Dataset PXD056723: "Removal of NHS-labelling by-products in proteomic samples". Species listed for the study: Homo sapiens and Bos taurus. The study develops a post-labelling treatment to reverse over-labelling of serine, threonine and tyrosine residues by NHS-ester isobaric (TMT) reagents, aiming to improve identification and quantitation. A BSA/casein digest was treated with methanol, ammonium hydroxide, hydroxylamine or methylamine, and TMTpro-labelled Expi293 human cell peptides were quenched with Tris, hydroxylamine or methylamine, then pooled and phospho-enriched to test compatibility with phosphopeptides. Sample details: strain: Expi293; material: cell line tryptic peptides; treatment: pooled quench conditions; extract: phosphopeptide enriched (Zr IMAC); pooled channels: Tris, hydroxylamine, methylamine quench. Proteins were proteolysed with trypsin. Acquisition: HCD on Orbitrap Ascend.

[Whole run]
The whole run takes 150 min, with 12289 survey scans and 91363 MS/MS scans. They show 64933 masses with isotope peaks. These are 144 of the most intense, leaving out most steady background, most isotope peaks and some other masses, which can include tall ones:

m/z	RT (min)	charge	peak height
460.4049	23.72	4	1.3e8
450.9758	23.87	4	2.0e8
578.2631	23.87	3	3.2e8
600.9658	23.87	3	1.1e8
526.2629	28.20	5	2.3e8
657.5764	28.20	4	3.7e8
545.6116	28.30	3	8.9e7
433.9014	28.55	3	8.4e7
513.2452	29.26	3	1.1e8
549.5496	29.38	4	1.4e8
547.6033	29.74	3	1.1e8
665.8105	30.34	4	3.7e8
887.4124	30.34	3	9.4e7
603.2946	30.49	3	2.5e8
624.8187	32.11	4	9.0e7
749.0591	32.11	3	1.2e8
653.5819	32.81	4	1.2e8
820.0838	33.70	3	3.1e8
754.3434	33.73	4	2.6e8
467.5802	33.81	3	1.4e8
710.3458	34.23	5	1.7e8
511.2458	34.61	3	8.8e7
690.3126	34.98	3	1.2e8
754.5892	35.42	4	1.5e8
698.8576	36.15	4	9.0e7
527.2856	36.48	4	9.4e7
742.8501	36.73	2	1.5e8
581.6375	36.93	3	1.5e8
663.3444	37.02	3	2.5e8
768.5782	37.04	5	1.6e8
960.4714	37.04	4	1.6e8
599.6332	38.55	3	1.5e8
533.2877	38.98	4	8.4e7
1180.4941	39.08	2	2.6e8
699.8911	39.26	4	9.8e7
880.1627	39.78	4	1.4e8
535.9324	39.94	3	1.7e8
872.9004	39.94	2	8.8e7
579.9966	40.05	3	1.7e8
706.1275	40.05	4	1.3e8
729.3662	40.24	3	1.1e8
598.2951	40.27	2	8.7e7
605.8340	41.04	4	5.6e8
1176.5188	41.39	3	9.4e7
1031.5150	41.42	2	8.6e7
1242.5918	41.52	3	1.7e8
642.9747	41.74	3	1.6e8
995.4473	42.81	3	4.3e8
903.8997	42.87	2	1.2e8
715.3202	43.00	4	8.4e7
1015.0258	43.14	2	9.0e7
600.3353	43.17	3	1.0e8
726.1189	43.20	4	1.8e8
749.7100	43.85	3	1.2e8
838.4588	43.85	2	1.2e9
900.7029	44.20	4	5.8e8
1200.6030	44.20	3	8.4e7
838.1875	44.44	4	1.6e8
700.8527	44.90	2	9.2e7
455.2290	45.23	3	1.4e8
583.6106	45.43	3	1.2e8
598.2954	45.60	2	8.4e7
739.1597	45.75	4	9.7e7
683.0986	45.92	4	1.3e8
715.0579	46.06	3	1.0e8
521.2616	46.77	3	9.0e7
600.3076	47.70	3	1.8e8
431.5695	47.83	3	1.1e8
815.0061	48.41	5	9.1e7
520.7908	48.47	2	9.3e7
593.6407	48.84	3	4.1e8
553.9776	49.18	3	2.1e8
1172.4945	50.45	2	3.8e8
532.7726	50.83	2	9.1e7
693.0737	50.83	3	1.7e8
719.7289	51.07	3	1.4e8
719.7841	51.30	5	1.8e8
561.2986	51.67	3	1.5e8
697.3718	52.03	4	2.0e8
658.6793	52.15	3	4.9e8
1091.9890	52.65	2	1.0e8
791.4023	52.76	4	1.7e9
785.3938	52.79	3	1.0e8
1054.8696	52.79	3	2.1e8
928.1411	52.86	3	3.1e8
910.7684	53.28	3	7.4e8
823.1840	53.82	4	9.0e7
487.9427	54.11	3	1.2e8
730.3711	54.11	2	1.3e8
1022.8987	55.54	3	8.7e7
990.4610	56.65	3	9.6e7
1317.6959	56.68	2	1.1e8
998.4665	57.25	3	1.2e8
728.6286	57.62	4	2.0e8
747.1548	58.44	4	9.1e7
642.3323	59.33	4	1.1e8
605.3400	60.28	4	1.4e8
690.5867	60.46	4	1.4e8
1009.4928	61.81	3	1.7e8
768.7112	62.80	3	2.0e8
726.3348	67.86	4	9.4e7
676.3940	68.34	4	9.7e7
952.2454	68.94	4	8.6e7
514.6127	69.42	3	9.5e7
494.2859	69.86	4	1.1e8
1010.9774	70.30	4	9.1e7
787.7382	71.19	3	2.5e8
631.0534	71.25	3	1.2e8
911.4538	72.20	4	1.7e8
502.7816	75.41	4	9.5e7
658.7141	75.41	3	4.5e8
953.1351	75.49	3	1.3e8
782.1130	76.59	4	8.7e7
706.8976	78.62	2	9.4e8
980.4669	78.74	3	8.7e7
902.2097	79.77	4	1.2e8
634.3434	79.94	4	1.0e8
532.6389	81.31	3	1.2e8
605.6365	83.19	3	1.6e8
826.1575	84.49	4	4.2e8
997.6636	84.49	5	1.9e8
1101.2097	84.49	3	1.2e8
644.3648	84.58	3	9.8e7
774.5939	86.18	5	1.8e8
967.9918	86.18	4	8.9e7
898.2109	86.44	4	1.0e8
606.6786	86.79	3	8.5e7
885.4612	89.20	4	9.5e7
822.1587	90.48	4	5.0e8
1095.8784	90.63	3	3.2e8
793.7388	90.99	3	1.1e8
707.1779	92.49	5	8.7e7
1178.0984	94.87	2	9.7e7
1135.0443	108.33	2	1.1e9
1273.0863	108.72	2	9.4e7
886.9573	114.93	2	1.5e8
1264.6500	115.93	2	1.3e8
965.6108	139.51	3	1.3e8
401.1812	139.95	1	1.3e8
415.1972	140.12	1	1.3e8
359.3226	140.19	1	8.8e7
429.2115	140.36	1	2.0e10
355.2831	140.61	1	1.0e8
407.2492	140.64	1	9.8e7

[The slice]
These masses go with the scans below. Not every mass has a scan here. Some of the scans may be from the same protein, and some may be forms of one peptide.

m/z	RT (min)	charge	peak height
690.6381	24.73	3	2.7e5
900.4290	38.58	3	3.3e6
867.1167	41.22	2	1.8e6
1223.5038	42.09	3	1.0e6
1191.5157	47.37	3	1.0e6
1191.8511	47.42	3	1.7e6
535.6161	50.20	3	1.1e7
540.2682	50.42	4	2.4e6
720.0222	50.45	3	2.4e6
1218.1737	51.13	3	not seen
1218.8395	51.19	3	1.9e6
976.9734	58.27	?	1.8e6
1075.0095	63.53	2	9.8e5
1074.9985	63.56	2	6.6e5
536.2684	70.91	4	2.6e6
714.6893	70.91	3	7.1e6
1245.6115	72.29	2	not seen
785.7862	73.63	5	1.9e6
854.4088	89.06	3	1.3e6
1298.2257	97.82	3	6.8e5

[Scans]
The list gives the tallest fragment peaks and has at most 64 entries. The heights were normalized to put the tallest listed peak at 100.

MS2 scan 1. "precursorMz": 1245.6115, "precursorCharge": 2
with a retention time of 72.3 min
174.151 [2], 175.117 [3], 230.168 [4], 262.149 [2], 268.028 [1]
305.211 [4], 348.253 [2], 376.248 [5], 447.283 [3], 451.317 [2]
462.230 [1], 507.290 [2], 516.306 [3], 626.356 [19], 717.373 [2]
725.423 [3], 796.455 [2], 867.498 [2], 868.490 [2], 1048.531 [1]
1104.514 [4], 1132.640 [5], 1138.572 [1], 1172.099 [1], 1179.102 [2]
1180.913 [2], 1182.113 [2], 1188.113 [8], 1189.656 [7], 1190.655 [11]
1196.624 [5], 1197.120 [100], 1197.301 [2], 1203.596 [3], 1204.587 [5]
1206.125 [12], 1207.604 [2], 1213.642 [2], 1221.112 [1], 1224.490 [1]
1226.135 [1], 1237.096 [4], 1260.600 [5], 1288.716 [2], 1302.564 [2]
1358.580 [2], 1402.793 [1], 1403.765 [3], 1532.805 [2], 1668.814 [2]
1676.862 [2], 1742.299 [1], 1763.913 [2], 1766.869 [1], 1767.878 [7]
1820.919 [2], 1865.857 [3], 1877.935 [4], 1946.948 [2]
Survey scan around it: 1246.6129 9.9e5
Assignment: (+304.21)-AAS(+79.97)GGSGSENVGPPAAAVPGPLSR, tentative, 60%; or (+304.21)-AASGGS(+79.97)GSENVGPPAAAVPGPLSR, speculative, 20%; or (+304.21)-AASGGSGS(+79.97)ENVGPPAAAVPGPLSR, speculative, 15%
From: Isoform 2 of Serine/threonine-protein kinase TAO2 (TAOK2, Q9UL54-2)
What each peak is under the best match: y1 +R at 175.117 | y2 +S at 262.149 | y6 at 626.356 | y7 +V at 725.423 | y8 +A at 796.455 | y9 +A at 867.498 | y12 +PPA at 1132.640 | y13 +G at 1189.656 | y14 +V at 1288.716 | b1 +(+304.21)-A at 376.248 | b2 +A at 447.283 | b12 at 1358.580 | b3-H3PO4 at 516.306 | b6-H3PO4 at 717.373 | b10-H3PO4 at 1104.514 | b12-H3PO4 at 1260.600 | b18-H3PO4 at 1766.869 | a1 at 348.253 | parent-H3PO4(2+) at 1196.624 | parent-NH3(2+) at 1237.096 | int. PPAAAV at 507.290 | whole tag at 305.211

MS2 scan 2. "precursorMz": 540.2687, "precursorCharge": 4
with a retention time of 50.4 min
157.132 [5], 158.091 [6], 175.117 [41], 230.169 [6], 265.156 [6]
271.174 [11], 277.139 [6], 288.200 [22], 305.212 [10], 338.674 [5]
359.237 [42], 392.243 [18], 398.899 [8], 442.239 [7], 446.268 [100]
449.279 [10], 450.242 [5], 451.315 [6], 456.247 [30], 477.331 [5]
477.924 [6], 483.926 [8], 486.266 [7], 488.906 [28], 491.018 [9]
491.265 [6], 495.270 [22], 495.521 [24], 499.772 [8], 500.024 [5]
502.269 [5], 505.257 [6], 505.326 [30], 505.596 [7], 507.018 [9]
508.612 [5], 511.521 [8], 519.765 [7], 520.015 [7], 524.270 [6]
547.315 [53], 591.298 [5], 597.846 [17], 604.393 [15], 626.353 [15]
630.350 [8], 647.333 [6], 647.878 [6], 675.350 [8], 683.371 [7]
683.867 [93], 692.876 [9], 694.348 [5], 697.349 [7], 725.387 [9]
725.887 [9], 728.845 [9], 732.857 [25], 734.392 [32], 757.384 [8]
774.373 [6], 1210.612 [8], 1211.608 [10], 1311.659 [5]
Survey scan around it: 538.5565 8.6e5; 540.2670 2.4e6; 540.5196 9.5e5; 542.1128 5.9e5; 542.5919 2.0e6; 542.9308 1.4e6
Assignment: (+304.21)-SLVHRLS(+79.97)DGDM(+15.99)TSALR, firm, 99%
From: ATR-interacting protein (ATRIP, Q8WXE1)
What each peak is: y1 +R at 175.117 | y2 +L at 288.200 | y3 +A at 359.237 | y4 +S at 446.268 | y5 +T at 547.315 | y6 +M(+15.99) at 694.348 | b1 +(+304.21)-S at 392.243 | b2 +L at 505.326 | b3 +V at 604.393 | b5(2+) +HR at 449.279 | b10(2+) at 732.857 | b10(3+) at 488.906 | y1-NH3 at 158.091 | y2-NH3 at 271.174 | y5-H2O(2+) at 265.156 | y6-CH4SO at 630.350 | y6-H2O(2+) at 338.674 | y13-H3PO4(2+) at 728.845 | b8-H3PO4(2+) at 597.846 | b9-H3PO4(2+) at 626.353 | b10-H3PO4(2+) at 683.867 | b11-H3PO4(2+) at 757.384 | a2 at 477.331 | parent-CH4SO(4+) at 524.270 | whole tag at 305.212

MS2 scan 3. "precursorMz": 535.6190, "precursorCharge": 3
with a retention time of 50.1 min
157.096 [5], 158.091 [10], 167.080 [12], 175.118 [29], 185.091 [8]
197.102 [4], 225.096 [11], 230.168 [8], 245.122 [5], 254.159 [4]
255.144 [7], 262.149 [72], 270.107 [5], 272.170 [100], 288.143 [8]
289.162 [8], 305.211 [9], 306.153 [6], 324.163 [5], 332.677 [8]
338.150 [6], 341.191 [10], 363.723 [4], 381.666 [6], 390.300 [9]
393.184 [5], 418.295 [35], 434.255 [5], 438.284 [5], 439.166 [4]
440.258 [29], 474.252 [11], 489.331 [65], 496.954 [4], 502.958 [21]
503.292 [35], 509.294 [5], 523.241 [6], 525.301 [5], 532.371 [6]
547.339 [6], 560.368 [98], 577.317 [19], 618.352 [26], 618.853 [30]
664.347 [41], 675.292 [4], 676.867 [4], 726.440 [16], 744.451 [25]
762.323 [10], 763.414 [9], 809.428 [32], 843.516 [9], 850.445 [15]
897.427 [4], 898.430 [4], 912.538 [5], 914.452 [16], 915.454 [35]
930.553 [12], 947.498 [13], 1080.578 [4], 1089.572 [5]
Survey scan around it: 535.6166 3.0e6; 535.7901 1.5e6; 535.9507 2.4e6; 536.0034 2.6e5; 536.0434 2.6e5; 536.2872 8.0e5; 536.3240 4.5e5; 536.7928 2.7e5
Assignment: (+304.21)-LAAPSVSHVS(+79.97)PR, firm, 99%
From: ATR-interacting protein (ATRIP, Q8WXE1)
What each peak is: y1 +R at 175.118 | y2 +P at 272.170 | y3 +S(+79.97) at 439.166 | y5 +HV at 675.292 | y5(2+) at 338.150 | y6 +S at 762.323 | y6(2+) at 381.666 | y9(2+) +PSV at 523.241 | b1 +(+304.21)-L at 418.295 | b2 +A at 489.331 | b3 +A at 560.368 | b5 +PS at 744.451 | b6 +V at 843.516 | b7 +S at 930.553 | y1-NH3 at 158.091 | y2-H2O at 254.159 | y2-NH3 at 255.144 | y3-H3PO4 at 341.191 | y4-H3PO4 at 440.258 | y5-H3PO4 at 577.317 | y5-H3PO4(2+) at 289.162 | y6-H3PO4 at 664.347 | y6-H3PO4(2+) at 332.677 | y7-H3PO4 at 763.414 | y8-H3PO4 at 850.445 | y9-H3PO4 at 947.498 | y9-H3PO4(2+) at 474.252 | y11-H3PO4 at 1089.572 | b5-H2O at 726.440 | b7-H2O at 912.538 | b8-H2O(2+) at 525.301 | b10-H3PO4(2+) at 618.352 | a1 at 390.300 | a3 at 532.371 | parent-H3PO4(3+) at 502.958 | int. PS-CO at 157.096 | int. PS-H2O at 167.080 | int. PS at 185.091 | int. SH-CO at 197.102 | int. SH at 225.096 | int. VSH-H2O at 306.153 | int. VSH at 324.163 | whole tag at 305.211 | parent-H3PO4(3+) iso1 at 503.292 | b10-H3PO4(2+) iso1 at 618.853

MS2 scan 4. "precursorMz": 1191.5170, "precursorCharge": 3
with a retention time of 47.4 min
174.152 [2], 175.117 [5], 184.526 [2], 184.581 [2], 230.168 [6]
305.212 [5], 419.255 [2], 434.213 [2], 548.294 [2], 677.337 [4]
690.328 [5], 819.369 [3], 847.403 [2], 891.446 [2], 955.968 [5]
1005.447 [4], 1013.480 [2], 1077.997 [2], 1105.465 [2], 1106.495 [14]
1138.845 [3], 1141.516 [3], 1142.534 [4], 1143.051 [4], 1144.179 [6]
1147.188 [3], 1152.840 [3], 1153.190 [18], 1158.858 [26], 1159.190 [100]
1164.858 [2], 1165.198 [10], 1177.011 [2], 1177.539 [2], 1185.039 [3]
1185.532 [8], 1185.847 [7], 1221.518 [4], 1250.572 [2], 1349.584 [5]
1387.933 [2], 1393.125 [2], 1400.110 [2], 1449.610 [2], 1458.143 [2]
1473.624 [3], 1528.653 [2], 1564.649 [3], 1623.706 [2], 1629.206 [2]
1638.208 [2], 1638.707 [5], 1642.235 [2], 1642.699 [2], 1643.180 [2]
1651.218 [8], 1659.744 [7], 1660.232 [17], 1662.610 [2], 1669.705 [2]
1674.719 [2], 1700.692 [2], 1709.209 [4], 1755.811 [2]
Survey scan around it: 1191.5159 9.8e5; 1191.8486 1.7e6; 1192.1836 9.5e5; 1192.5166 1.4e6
Assignment: (+304.21)-NEETS(+79.97)EESQEDEK(+304.21)QDTWEQQQMR, fair, 65%; or (+304.21)-NEET(+79.97)SEESQEDEK(+304.21)QDTWEQQQMR, speculative, 25%; or (+304.21)-NEETSEES(+79.97)QEDEK(+304.21)QDTWEQQQMR, speculative, 5%
From: Intron Large complex component GCFC2 (GCFC2, P16383)
What each peak is under the best match: y1 +R at 175.117 | y3 +QM at 434.213 | y5 +QQ at 690.328 | y6 +E at 819.369 | y7 +W at 1005.447 | y8 +T at 1106.495 | y9 +D at 1221.518 | y10 +Q at 1349.584 | y11(2+) +K(+304.21) at 891.446 | y12(2+) +E at 955.968 | y13(2+) +D at 1013.480 | y14(2+) +E at 1077.997 | y16(2+) +SQ at 1185.532 | b1 +(+304.21)-N at 419.255 | b2 +E at 548.294 | b3 +E at 677.337 | b11 at 1662.610 | y22-H3PO4(2+) at 1528.653 | b5-H3PO4 at 847.403 | b10-H3PO4 at 1449.610 | b11-H3PO4 at 1564.649 | b15-H3PO4(2+) at 1185.039 | b18-H3PO4(2+) at 1393.125 | parent-H3PO4(3+) at 1158.858 | parent-NH3(3+) at 1185.847 | whole tag at 305.212 | parent-H3PO4(3+) iso1 at 1159.190

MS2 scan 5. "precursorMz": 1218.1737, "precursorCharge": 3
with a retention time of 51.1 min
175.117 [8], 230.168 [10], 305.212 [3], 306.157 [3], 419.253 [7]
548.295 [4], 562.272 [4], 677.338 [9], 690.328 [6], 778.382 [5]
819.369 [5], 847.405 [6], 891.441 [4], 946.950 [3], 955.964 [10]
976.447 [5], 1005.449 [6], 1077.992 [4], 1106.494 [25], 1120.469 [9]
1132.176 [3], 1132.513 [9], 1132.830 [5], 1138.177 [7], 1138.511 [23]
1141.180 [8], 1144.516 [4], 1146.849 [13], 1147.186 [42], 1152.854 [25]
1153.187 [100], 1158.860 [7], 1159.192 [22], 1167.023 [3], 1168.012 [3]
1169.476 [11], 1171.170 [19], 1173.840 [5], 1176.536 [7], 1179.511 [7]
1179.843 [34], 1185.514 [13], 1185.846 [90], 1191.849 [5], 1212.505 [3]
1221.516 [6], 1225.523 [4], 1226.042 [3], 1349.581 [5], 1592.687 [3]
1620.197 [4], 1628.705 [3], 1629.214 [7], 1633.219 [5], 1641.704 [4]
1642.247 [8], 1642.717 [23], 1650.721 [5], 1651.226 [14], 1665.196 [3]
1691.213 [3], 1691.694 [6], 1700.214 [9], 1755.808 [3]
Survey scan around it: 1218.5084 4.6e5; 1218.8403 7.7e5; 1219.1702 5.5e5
Assignment: (+304.21)-NEETS(+79.97)EES(+79.97)QEDEK(+304.21)QDTWEQQQMR, firm, 98%
From: Intron Large complex component GCFC2 (GCFC2, P16383)
What each peak is: y1 +R at 175.117 | y2 +M at 306.157 | y4 +QQ at 562.272 | y5 +Q at 690.328 | y6 +E at 819.369 | y7 +W at 1005.449 | y8 +T at 1106.494 | y9 +D at 1221.516 | y10 +Q at 1349.581 | y11(2+) +K(+304.21) at 891.441 | y12(2+) +E at 955.964 | y14(2+) +ED at 1077.992 | y16(2+) +S(+79.97)Q at 1225.523 | b1 +(+304.21)-N at 419.253 | b2 +E at 548.295 | b3 +E at 677.338 | b4 +T at 778.382 | y12-H2O(2+) at 946.950 | y16-H3PO4(2+) at 1176.536 | b5-H3PO4 at 847.405 | b6-H3PO4 at 976.447 | parent-H3PO4(3+) at 1185.514 | parent-NH3(3+) at 1212.505 | whole tag at 305.212

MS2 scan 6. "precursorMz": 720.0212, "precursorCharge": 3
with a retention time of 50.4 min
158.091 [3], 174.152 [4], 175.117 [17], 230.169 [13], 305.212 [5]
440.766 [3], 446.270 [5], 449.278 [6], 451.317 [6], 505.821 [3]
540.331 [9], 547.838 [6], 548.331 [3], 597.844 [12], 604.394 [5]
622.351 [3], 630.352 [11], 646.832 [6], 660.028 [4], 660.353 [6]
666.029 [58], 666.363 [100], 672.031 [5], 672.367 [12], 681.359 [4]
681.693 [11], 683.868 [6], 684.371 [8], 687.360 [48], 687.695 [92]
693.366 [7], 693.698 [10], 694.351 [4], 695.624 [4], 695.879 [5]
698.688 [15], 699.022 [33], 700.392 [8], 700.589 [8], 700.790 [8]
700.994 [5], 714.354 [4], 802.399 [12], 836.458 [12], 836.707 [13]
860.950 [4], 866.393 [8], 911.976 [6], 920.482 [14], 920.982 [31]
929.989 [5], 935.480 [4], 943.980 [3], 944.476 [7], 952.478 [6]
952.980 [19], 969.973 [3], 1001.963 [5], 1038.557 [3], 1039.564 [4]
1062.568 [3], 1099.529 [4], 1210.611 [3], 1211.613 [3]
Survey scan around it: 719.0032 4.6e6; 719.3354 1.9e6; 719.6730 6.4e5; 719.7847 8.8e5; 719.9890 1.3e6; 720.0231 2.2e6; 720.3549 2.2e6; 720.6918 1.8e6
The same neutral mass as scan 2, in a different charge state and at about the same time. Recurring here: scan 2's b3, b5(2+), y1, y4 and y6.
Assignment: (+304.21)-SLVHRLS(+79.97)DGDM(+15.99)TSALR, firm, 99%
From: ATR-interacting protein (ATRIP, Q8WXE1)
What each peak is: y1 +R at 175.117 | y4 +SAL at 446.270 | y6 +M(+15.99)T at 694.351 | y8 +GD at 866.393 | b3 +(+304.21)-SLV at 604.394 | b5(2+) +HR at 449.278 | b6(2+) +L at 505.821 | b8(2+) +S(+79.97)D at 646.832 | y1-NH3 at 158.091 | y6-CH4SO at 630.352 | y8-CH4SO at 802.399 | y12-NH3(2+) at 700.790 | b5-NH3(2+) at 440.766 | b7-H3PO4(2+) at 540.331 | b8-H3PO4(2+) at 597.844 | b10-H3PO4(2+) at 683.868 | parent-H3PO4(3+) at 687.360 | parent-CH4SO(3+) at 698.688 | whole tag at 305.212 | b10-H3PO4(2+) iso1 at 684.371 | parent-H3PO4(3+) iso1 at 687.695 | parent-CH4SO(3+) iso1 at 699.022

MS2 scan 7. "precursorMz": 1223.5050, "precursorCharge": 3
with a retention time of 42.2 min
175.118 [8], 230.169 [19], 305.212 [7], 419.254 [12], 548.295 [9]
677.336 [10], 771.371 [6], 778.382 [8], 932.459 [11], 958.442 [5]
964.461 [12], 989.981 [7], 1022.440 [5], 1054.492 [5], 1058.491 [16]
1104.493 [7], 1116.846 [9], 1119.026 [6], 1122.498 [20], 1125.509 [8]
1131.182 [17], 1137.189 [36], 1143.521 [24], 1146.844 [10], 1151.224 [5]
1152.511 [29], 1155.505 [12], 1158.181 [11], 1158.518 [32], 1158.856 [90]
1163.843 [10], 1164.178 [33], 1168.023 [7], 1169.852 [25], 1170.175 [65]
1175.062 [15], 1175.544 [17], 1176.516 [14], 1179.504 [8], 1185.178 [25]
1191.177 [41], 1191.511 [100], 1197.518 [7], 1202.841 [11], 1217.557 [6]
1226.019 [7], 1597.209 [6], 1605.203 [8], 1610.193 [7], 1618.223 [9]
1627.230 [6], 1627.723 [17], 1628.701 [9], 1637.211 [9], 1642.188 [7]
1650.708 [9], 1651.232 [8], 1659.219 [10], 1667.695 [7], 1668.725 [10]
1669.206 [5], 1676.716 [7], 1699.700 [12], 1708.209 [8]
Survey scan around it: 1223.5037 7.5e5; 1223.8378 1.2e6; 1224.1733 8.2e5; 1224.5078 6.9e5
Relative to scan 5, the neutral mass is about 15.99 Da heavier. The peaks in common include that scan's b1, b2, b3, b4 and y1. Shifted by that mass: that scan's y8 to 1122.498.
Assignment: (+304.21)-NEETS(+79.97)EES(+79.97)QEDEK(+304.21)QDTWEQQQM(+15.99)R, fair, 80%; or something unlisted, speculative, 20%
From: Intron Large complex component GCFC2 (GCFC2, P16383), if the peptide is right
What each peak is: y1 +R at 175.118 | y8 at 1122.498 | b1 +(+304.21)-N at 419.254 | b2 +E at 548.295 | b3 +E at 677.336 | b4 +T at 778.382 | y6-CH4SO at 771.371 | y8-CH4SO at 1058.491 | y8-H2O at 1104.493 | whole tag at 305.212

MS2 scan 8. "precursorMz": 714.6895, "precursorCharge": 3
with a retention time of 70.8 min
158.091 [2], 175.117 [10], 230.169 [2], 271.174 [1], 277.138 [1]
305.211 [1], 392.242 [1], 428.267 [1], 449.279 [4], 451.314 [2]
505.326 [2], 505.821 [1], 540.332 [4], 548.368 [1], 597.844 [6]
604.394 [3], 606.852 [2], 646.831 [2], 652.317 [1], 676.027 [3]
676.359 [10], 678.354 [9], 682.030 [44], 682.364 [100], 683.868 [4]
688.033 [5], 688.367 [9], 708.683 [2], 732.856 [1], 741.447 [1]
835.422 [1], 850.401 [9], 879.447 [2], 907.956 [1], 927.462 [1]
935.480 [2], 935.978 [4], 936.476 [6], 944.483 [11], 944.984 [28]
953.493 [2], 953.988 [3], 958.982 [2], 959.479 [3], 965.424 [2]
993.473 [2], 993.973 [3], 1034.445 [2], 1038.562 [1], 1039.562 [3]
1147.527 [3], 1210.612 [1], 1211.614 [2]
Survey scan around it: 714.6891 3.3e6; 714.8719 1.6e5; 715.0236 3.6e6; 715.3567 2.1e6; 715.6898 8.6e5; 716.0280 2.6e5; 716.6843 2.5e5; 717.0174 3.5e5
Relative to scan 6, this peptide measures about 16.00 Da lighter. The peaks in common include scan 6's b3, b5(2+), b6(2+), b8(2+) and y1. Shifted by that mass: scan 6's y6 to 678.354, y8 to 850.401.
Assignment: (+304.21)-SLVHRLS(+79.97)DGDMTSALR, firm, 99%
From: ATR-interacting protein (ATRIP, Q8WXE1)
What each peak is: y1 +R at 175.117 | y6 at 678.354 | y8 +GD at 850.401 | y9 +D at 965.424 | b1 +(+304.21)-S at 392.242 | b2 +L at 505.326 | b3 +V at 604.394 | b4 +H at 741.447 | b5(2+) +R at 449.279 | b6(2+) +L at 505.821 | b8(2+) +S(+79.97)D at 646.831 | b10(2+) +GD at 732.856 | y1-NH3 at 158.091 | y2-NH3 at 271.174 | y10-H3PO4 at 1034.445 | y11-H3PO4 at 1147.527 | y12-H3PO4(2+) at 652.317 | b7-H3PO4(2+) at 540.332 | b8-H3PO4(2+) at 597.844 | b10-H3PO4(2+) at 683.868 | b15-H3PO4(2+) at 935.480 | parent-H3PO4(3+) at 682.030 | parent-H2O(3+) at 708.683 | whole tag at 305.211 | parent-H3PO4(3+) iso1 at 682.364 | b15-H3PO4(2+) iso1 at 935.978 | b15-H3PO4(2+) iso2 at 936.476

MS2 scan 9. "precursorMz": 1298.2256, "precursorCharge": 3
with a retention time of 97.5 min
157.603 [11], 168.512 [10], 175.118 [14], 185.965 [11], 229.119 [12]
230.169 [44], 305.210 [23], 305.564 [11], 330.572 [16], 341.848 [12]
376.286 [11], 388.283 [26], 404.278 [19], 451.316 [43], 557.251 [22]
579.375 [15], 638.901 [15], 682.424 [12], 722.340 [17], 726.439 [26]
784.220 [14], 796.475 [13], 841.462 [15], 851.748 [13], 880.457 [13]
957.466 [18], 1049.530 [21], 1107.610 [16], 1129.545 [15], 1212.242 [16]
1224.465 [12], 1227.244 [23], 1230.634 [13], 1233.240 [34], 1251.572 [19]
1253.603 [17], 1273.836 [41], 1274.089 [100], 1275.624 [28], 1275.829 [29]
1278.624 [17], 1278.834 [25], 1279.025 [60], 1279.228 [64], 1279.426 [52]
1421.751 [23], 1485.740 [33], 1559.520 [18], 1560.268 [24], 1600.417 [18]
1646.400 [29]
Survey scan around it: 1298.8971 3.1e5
Assignment: (+304.21)-VLSGNC(+57.02)NHQEGTS(+79.97)S(+79.97)DDELPSAEM(+15.99)IDFQK(+304.21), tentative, 45%; or (+304.21)-VLSGNC(+57.02)NHQEGT(+79.97)SS(+79.97)DDELPSAEM(+15.99)IDFQK(+304.21), speculative, 20%; or (+304.21)-VLSGNC(+57.02)NHQEGT(+79.97)S(+79.97)SDDELPSAEM(+15.99)IDFQK(+304.21), speculative, 20%; or something unlisted, speculative, 15%
From: Intron Large complex component GCFC2 (GCFC2, P16383)
What each peak is under the best match: y1 +K(+304.21) at 451.316 | y2 +Q at 579.375 | y3 +F at 726.439 | y4 +D at 841.462 | y7 +EM(+15.99)I at 1230.634 | y10 +PSA at 1485.740 | b1 +(+304.21)-V at 404.278 | b7 at 1049.530 | b10(2+) +HQE at 722.340 | y10-CH4SO at 1421.751 | a1 at 376.286 | whole tag at 305.210

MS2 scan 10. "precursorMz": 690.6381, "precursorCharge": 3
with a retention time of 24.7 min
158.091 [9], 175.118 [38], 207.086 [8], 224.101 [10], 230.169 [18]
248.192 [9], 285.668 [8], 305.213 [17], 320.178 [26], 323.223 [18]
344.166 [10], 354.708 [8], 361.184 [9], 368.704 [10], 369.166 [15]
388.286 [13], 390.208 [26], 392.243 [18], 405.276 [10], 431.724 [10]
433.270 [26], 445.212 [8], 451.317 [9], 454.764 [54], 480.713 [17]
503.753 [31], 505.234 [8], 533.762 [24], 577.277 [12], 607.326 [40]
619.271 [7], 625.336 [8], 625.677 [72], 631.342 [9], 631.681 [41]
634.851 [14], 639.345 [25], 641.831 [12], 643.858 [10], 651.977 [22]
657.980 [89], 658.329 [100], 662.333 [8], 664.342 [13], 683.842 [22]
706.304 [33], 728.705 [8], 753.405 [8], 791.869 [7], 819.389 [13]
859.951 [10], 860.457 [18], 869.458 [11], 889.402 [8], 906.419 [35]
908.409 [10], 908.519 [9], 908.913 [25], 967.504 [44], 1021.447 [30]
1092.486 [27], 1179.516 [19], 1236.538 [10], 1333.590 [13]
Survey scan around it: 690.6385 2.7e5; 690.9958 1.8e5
Assignment: (+304.21)-QHS(+79.97)PGSADSLSNDSQR, firm, 99%
From: Protein CBFA2T2 (CBFA2T2, O43439)
What each peak is: y1 +R at 175.118 | y3 +SQ at 390.208 | y4 +D at 505.234 | y5 +N at 619.271 | y6 +S at 706.304 | y7 +L at 819.389 | y8 +S at 906.419 | y9 +D at 1021.447 | y10 +A at 1092.486 | y11 +S at 1179.516 | y12 +G at 1236.538 | y13 +P at 1333.590 | b1 +(+304.21)-Q at 433.270 | b2(2+) +H at 285.668 | b3(2+) +S(+79.97) at 369.166 | y1-NH3 at 158.091 | y8-NH3 at 889.402 | b3-H3PO4 at 639.345 | b3-H3PO4(2+) at 320.178 | b4-H3PO4(2+) at 368.704 | b6-H2O(2+) at 480.713 | b8-H3PO4(2+) at 533.762 | b9-H3PO4(2+) at 577.277 | b13-H3PO4(2+) at 791.869 | a1 at 405.276 | parent-H3PO4(3+) at 657.980 | whole tag at 305.213

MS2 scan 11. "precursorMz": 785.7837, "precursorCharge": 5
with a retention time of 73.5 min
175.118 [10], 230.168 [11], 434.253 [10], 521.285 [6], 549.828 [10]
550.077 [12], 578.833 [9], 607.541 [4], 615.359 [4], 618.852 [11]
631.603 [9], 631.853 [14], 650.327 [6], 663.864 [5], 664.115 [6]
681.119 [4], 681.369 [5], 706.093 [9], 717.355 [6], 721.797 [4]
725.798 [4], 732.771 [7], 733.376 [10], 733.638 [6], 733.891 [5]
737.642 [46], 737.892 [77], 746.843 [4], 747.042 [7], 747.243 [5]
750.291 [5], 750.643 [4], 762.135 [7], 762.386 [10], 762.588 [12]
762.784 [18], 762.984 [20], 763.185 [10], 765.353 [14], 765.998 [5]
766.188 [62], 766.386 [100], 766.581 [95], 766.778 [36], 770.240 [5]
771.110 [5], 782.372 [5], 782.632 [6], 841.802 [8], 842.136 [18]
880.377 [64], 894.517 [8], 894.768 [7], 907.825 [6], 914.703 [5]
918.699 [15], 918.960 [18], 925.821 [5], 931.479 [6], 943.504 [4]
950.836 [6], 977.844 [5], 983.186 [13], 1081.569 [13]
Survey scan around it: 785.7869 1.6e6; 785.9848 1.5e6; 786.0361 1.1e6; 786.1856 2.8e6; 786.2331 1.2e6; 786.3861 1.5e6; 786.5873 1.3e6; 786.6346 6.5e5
Assignment: (+304.21)-ESEDDPES(+79.97)EPDDHEK(+304.21)RIPFTLRPQTLR, tentative, 55%; or (+304.21)-ESEDDPESEPDDHEK(+304.21)RIPFT(+79.97)LRPQTLR, speculative, 20%; or (+304.21)-ESEDDPESEPDDHEK(+304.21)RIPFTLRPQT(+79.97)LR, speculative, 10%
From: Intron Large complex component GCFC2 (GCFC2, P16383)
What each peak is under the best match: y1 +R at 175.118 | y15(3+) at 732.771 | y16(3+) +D at 771.110 | y18(3+) +PD at 841.802 | b1 +(+304.21)-E at 434.253 | b2 +S at 521.285 | b3 +E at 650.327 | b4 +D at 765.353 | b5 +D at 880.377 | parent-H3PO4(5+) at 766.188 | int. PFTLR at 615.359 | parent-H3PO4(5+) iso1 at 766.386 | parent-H3PO4(5+) iso2 at 766.581 | parent-H3PO4(5+) iso3 at 766.778 | y18(3+) iso1 at 842.136

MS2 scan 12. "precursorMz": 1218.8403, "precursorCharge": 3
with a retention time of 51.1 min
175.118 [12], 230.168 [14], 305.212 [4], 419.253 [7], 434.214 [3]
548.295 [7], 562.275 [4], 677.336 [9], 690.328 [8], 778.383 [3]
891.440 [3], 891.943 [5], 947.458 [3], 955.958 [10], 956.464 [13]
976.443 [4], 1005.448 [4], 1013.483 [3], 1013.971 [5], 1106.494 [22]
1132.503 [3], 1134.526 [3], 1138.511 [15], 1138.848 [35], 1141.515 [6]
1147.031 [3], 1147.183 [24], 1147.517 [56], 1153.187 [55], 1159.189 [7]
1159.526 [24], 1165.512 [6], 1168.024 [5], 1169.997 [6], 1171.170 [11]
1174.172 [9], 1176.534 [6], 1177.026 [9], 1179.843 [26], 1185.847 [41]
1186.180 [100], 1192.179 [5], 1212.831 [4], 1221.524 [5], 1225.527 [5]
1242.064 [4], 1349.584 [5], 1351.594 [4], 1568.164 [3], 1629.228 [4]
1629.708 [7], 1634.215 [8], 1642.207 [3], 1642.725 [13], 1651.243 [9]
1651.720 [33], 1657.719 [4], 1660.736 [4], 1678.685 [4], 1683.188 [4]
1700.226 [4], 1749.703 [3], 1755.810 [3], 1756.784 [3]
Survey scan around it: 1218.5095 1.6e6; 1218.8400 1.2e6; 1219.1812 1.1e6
Assignment: (+304.21)-NEETS(+79.97)EES(+79.97)QEDEK(+304.21)QDTWEQQQMR via the M+2 peak, good, 95%
From: Intron Large complex component GCFC2 (GCFC2, P16383)
What each peak is: y1 +R at 175.118 | y3 +QM at 434.214 | y4 +Q at 562.275 | y5 +Q at 690.328 | y7 +WE at 1005.448 | y8 +T at 1106.494 | y9 +D at 1221.524 | y10 +Q at 1349.584 | y11(2+) +K(+304.21) at 891.440 | y12(2+) +E at 955.958 | y13(2+) +D at 1013.483 | y16(2+) +S(+79.97)QE at 1225.527 | b1 +(+304.21)-N at 419.253 | b2 +E at 548.295 | b3 +E at 677.336 | b4 +T at 778.383 | y12-NH3(2+) at 947.458 | y16-H3PO4(2+) at 1176.534 | b6-H3PO4 at 976.443 | whole tag at 305.212 | y11(2+) iso1 at 891.943 | y12(2+) iso1 at 956.464 | y16-H3PO4(2+) iso1 at 1177.026

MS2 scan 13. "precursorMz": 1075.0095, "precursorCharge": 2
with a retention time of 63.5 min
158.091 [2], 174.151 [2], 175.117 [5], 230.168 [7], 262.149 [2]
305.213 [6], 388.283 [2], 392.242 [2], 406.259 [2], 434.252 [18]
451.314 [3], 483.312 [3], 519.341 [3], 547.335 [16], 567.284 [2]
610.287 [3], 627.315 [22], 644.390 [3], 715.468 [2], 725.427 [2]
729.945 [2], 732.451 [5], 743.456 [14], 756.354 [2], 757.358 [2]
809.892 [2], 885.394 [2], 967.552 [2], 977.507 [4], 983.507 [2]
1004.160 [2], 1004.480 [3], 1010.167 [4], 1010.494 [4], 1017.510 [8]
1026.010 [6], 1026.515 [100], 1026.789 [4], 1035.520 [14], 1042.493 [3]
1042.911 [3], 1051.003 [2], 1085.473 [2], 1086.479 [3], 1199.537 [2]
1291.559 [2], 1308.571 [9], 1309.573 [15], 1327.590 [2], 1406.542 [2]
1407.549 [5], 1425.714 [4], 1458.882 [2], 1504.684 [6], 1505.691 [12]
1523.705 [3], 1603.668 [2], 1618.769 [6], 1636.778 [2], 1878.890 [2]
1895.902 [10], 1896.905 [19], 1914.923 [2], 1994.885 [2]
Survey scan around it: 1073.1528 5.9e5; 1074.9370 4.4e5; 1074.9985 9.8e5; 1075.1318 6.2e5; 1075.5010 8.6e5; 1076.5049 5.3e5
Assignment: (+304.21)-ELPVPGS(+79.97)AEEEPPSGGGR, firm, 99%
From: Intron Large complex component GCFC2 (GCFC2, P16383)
What each peak is: y1 +R at 175.117 | y7 at 627.315 | y8 +E at 756.354 | y9 +E at 885.394 | y11 +AE at 1085.473 | y14 +PGS(+79.97) at 1406.542 | b1 +(+304.21)-E at 434.252 | b2 +L at 547.335 | b3 +P at 644.390 | b4 +V at 743.456 | y1-NH3 at 158.091 | y7-NH3 at 610.287 | y14-H3PO4 at 1308.571 | b11-H2O at 1504.684 | a1 at 406.259 | a2 at 519.341 | parent-H3PO4(2+) at 1026.010 | whole tag at 305.213 | y11 iso1 at 1086.479

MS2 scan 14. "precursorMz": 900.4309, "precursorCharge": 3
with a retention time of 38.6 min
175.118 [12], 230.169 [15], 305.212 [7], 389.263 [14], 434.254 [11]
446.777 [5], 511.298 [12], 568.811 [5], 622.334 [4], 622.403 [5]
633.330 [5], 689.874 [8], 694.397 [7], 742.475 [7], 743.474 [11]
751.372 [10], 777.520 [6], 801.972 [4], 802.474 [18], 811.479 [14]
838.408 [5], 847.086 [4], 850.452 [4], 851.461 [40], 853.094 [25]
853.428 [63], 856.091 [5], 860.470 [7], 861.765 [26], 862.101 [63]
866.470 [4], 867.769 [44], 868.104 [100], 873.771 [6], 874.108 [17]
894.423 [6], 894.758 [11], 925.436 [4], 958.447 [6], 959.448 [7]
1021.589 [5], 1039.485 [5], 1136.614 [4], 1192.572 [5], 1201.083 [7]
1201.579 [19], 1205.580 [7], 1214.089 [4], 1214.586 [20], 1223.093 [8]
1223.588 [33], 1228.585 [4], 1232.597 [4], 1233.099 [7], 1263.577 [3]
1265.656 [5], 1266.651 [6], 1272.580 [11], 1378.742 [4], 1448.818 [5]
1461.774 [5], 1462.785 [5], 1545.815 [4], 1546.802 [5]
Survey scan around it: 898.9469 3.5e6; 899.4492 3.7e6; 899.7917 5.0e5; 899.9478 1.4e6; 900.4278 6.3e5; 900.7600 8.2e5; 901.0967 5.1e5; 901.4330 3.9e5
Assignment: (+304.21)-ESTESSNTT(+79.97)IEDEDVK(+304.21)AR, fair, 80%; or (+304.21)-ESTESSNT(+79.97)TIEDEDVK(+304.21)AR, speculative, 15%
From: Calcium/calmodulin-dependent protein kinase type II subunit delta (CAMK2D, Q13557)
What each peak is under the best match: y1 +R at 175.118 | y4 +VK(+304.21)A at 777.520 | y4(2+) at 389.263 | y5(2+) +D at 446.777 | y6 +E at 1021.589 | y6(2+) at 511.298 | y7 +D at 1136.614 | y7(2+) at 568.811 | y8 +E at 1265.656 | y8(2+) at 633.330 | y9 +I at 1378.742 | y9(2+) at 689.874 | b1 +(+304.21)-E at 434.254 | b3 +ST at 622.334 | b4 +E at 751.372 | b5 +S at 838.408 | b6 +S at 925.436 | b7 +N at 1039.485 | y10-H3PO4 at 1461.774 | b17-H3PO4(2+) at 1214.089 | parent-H3PO4(3+) at 867.769 | parent-H2O(3+) at 894.423 | parent-NH3(3+) at 894.758 | whole tag at 305.212 | parent-H3PO4(3+) iso1 at 868.104 | y8 iso1 at 1266.651 | y10-H3PO4 iso1 at 1462.785

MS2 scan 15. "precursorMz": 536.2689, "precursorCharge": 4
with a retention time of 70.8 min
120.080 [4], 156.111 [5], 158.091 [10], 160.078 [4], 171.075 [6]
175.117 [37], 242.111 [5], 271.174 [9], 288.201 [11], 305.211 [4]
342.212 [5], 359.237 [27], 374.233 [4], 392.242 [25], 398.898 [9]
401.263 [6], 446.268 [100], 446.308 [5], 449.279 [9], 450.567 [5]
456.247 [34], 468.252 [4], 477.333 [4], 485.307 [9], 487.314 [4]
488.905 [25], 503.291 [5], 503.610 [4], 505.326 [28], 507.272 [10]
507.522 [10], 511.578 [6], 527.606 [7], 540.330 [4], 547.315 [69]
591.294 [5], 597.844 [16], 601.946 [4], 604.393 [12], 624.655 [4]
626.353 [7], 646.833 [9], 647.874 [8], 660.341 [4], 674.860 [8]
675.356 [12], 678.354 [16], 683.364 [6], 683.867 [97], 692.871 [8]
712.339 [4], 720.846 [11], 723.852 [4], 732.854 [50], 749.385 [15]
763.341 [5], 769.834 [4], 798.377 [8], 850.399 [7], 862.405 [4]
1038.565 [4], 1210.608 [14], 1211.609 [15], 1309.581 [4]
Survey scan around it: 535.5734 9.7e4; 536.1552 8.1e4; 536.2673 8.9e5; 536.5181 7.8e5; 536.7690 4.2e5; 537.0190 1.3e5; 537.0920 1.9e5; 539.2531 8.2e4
Same neutral mass as scan 8, at another charge and at about the same time. Recurring here: that scan's b2, b3, b5(2+), b8(2+), b10(2+), y1, y6 and y8.
Assignment: (+304.21)-SLVHRLS(+79.97)DGDMTSALR, firm, 99%
From: ATR-interacting protein (ATRIP, Q8WXE1)
What each peak is: y1 +R at 175.117 | y2 +L at 288.201 | y3 +A at 359.237 | y4 +S at 446.268 | y5 +T at 547.315 | y6 +M at 678.354 | y8 +GD at 850.399 | y13(2+) at 769.834 | b1 +(+304.21)-S at 392.242 | b2 +L at 505.326 | b3 +V at 604.393 | b5(2+) +HR at 449.279 | b8(2+) +LS(+79.97)D at 646.833 | b9(3+) +G at 450.567 | b10(2+) +D at 732.854 | b10(3+) at 488.905 | b11(2+) +M at 798.377 | y1-NH3 at 158.091 | y2-NH3 at 271.174 | y3-NH3 at 342.212 | y6-H2O at 660.341 | y13-H3PO4(2+) at 720.846 | b2-H2O at 487.314 | b7-H3PO4(2+) at 540.330 | b8-H3PO4(2+) at 597.844 | b9-H3PO4(2+) at 626.353 | b10-H3PO4(2+) at 683.867 | b10-H2O(2+) at 723.852 | b11-H3PO4(2+) at 749.385 | a2 at 477.333 | whole tag at 305.211

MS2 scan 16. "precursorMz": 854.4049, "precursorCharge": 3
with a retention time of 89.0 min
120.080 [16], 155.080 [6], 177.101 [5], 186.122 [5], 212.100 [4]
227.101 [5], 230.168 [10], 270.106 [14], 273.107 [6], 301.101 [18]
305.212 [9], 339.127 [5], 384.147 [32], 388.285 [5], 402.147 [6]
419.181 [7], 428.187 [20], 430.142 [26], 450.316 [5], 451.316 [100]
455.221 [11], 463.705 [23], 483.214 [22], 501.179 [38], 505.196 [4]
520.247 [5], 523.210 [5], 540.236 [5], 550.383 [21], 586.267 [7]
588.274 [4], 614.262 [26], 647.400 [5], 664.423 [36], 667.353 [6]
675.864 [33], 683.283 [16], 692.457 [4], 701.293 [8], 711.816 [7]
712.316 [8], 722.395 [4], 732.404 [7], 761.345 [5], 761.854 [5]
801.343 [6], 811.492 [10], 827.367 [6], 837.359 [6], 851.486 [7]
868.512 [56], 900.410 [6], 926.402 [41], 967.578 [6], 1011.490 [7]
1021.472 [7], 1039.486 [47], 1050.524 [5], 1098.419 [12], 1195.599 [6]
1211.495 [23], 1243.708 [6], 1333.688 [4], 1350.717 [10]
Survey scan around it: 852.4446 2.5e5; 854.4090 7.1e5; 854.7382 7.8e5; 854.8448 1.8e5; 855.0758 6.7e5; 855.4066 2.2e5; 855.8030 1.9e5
Assignment: none found

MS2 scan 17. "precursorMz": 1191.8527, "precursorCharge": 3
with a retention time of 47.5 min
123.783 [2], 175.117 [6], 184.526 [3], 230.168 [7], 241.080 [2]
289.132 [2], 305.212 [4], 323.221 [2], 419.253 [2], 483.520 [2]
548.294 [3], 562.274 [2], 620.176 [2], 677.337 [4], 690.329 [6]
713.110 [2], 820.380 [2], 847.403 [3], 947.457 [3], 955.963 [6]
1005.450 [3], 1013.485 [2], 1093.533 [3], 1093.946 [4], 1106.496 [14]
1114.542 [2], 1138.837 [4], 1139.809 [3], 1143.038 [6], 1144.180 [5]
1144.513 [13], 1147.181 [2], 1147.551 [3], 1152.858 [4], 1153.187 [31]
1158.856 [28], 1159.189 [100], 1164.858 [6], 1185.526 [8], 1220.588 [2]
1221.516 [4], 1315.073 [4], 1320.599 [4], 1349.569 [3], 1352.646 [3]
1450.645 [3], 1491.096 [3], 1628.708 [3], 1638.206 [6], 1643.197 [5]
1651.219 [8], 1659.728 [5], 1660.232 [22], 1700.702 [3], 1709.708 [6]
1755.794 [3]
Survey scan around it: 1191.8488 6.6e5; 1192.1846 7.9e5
Assignment: (+304.21)-NEETS(+79.97)EESQEDEK(+304.21)QDTWEQQQMR via the M+1 peak, tentative, 55%; or (+304.21)-NEET(+79.97)SEESQEDEK(+304.21)QDTWEQQQMR via the M+1 peak, speculative, 25%; or (+304.21)-NEETSEES(+79.97)QEDEK(+304.21)QDTWEQQQMR via the M+1 peak, speculative, 5%; or (+304.21)-NEET(+79.97)SEESQ(+0.98)EDEK(+304.21)QDTWEQQQMR, speculative, 5%
From: Intron Large complex component GCFC2 (GCFC2, P16383)
What each peak is under the best match: y1 +R at 175.117 | y4 +QQM at 562.274 | y5 +Q at 690.329 | y7 +WE at 1005.450 | y8 +T at 1106.496 | y9 +D at 1221.516 | y10 +Q at 1349.569 | y12(2+) +EK(+304.21) at 955.963 | y13(2+) +D at 1013.485 | b1 +(+304.21)-N at 419.253 | b2 +E at 548.294 | b3 +E at 677.337 | y2-NH3 at 289.132 | y12-NH3(2+) at 947.457 | b5-H3PO4 at 847.403 | parent-H3PO4(3+) at 1158.856 | whole tag at 305.212 | parent-H3PO4(3+) iso1 at 1159.189

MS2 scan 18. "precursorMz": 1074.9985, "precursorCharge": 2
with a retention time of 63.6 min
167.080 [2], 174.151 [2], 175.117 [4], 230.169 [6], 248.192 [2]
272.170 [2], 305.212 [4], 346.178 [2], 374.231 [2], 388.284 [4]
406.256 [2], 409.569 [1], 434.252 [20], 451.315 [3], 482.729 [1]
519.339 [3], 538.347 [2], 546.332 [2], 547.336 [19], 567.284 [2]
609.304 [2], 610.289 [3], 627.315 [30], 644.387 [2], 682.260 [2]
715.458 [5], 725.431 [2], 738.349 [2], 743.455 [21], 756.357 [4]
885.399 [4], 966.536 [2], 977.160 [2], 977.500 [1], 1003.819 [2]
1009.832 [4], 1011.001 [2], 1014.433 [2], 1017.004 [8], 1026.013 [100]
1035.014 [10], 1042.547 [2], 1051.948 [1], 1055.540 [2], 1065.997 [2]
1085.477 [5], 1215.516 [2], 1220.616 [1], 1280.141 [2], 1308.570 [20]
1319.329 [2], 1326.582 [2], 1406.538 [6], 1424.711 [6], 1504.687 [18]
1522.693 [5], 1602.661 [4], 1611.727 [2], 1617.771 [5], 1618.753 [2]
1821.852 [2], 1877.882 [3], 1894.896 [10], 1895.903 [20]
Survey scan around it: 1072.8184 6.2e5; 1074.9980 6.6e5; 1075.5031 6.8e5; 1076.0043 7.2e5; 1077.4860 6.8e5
The same precursor as scan 13 and at about the same time. Recurring here: scan 13's b3, b4, y1, y7, y8, y9, y11 and y14.
Assignment: (+304.21)-ELPVPGS(+79.97)AEEEPPSGGGR, firm, 99%
From: Intron Large complex component GCFC2 (GCFC2, P16383)
What each peak is: y1 +R at 175.117 | y4 +GGG at 346.178 | y7 +PPS at 627.315 | y8 +E at 756.357 | y9 +E at 885.399 | y10 +E at 1014.433 | y11 +A at 1085.477 | y14 +PGS(+79.97) at 1406.538 | y16 +PV at 1602.661 | b1 +(+304.21)-E at 434.252 | b2 +L at 547.336 | b3 +P at 644.387 | b4 +V at 743.455 | b11 at 1522.693 | y7-H2O at 609.304 | y7-NH3 at 610.289 | y8-H2O at 738.349 | y14-H3PO4 at 1308.570 | y17-H3PO4 at 1617.771 | b11-H3PO4 at 1424.711 | b11-H2O at 1504.687 | a1 at 406.256 | a2 at 519.339 | a4 at 715.458 | parent-H3PO4(2+) at 1026.013 | parent-H2O(2+) at 1065.997 | whole tag at 305.212

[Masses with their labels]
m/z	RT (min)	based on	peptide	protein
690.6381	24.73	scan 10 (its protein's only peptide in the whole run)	(+304.21)-QHS(+79.97)PGSADSLSNDSQR	CBFA2T2 (rests on one peptide)
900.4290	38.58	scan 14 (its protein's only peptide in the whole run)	(+304.21)-ESTESSNTT(+79.97)IEDEDVK(+304.21)AR (site uncertain)	CAMK2D (rests on one peptide)
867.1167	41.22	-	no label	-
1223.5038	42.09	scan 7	(+304.21)-NEETS(+79.97)EES(+79.97)QEDEK(+304.21)QDTWEQQQM(+15.99)R (uncertain)	GCFC2, if the peptide is right
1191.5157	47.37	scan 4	(+304.21)-NEETS(+79.97)EESQEDEK(+304.21)QDTWEQQQMR (site uncertain)	GCFC2
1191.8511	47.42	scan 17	(+304.21)-NEETS(+79.97)EESQEDEK(+304.21)QDTWEQQQMR via the M+1 peak (modification uncertain)	GCFC2
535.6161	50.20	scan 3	(+304.21)-LAAPSVSHVS(+79.97)PR	ATRIP
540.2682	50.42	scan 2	(+304.21)-SLVHRLS(+79.97)DGDM(+15.99)TSALR	ATRIP
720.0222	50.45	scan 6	(+304.21)-SLVHRLS(+79.97)DGDM(+15.99)TSALR	ATRIP
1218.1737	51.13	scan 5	(+304.21)-NEETS(+79.97)EES(+79.97)QEDEK(+304.21)QDTWEQQQMR	GCFC2
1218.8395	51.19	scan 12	(+304.21)-NEETS(+79.97)EES(+79.97)QEDEK(+304.21)QDTWEQQQMR via the M+2 peak	GCFC2
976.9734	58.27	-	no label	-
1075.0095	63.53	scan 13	(+304.21)-ELPVPGS(+79.97)AEEEPPSGGGR	GCFC2
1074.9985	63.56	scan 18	(+304.21)-ELPVPGS(+79.97)AEEEPPSGGGR	GCFC2
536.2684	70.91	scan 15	(+304.21)-SLVHRLS(+79.97)DGDMTSALR	ATRIP
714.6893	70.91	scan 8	(+304.21)-SLVHRLS(+79.97)DGDMTSALR	ATRIP
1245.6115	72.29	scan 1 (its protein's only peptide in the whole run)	(+304.21)-AAS(+79.97)GGSGSENVGPPAAAVPGPLSR (site uncertain)	TAOK2 (rests on one peptide)
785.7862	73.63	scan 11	(+304.21)-ESEDDPES(+79.97)EPDDHEK(+304.21)RIPFTLRPQTLR (site uncertain)	GCFC2
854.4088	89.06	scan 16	no label	-
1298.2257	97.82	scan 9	(+304.21)-VLSGNC(+57.02)NHQEGTS(+79.97)S(+79.97)DDELPSAEM(+15.99)IDFQK(+304.21) (site uncertain)	GCFC2

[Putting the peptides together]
- Scans 2, 3, 6, 8 and 15: 2 peptides of ATR-interacting protein (ATRIP, Q8WXE1). These scans cover residues 215-226 and 512-527 of its 791 residues.
- Scans 4, 5, 9, 11, 12, 13, 17 and 18: 4 peptides of Intron Large complex component GCFC2 (GCFC2, P16383). These scans cover residues 34-51, 173-199, 210-232 and 417-444 of its 781 residues. Scan 7 may belong here too.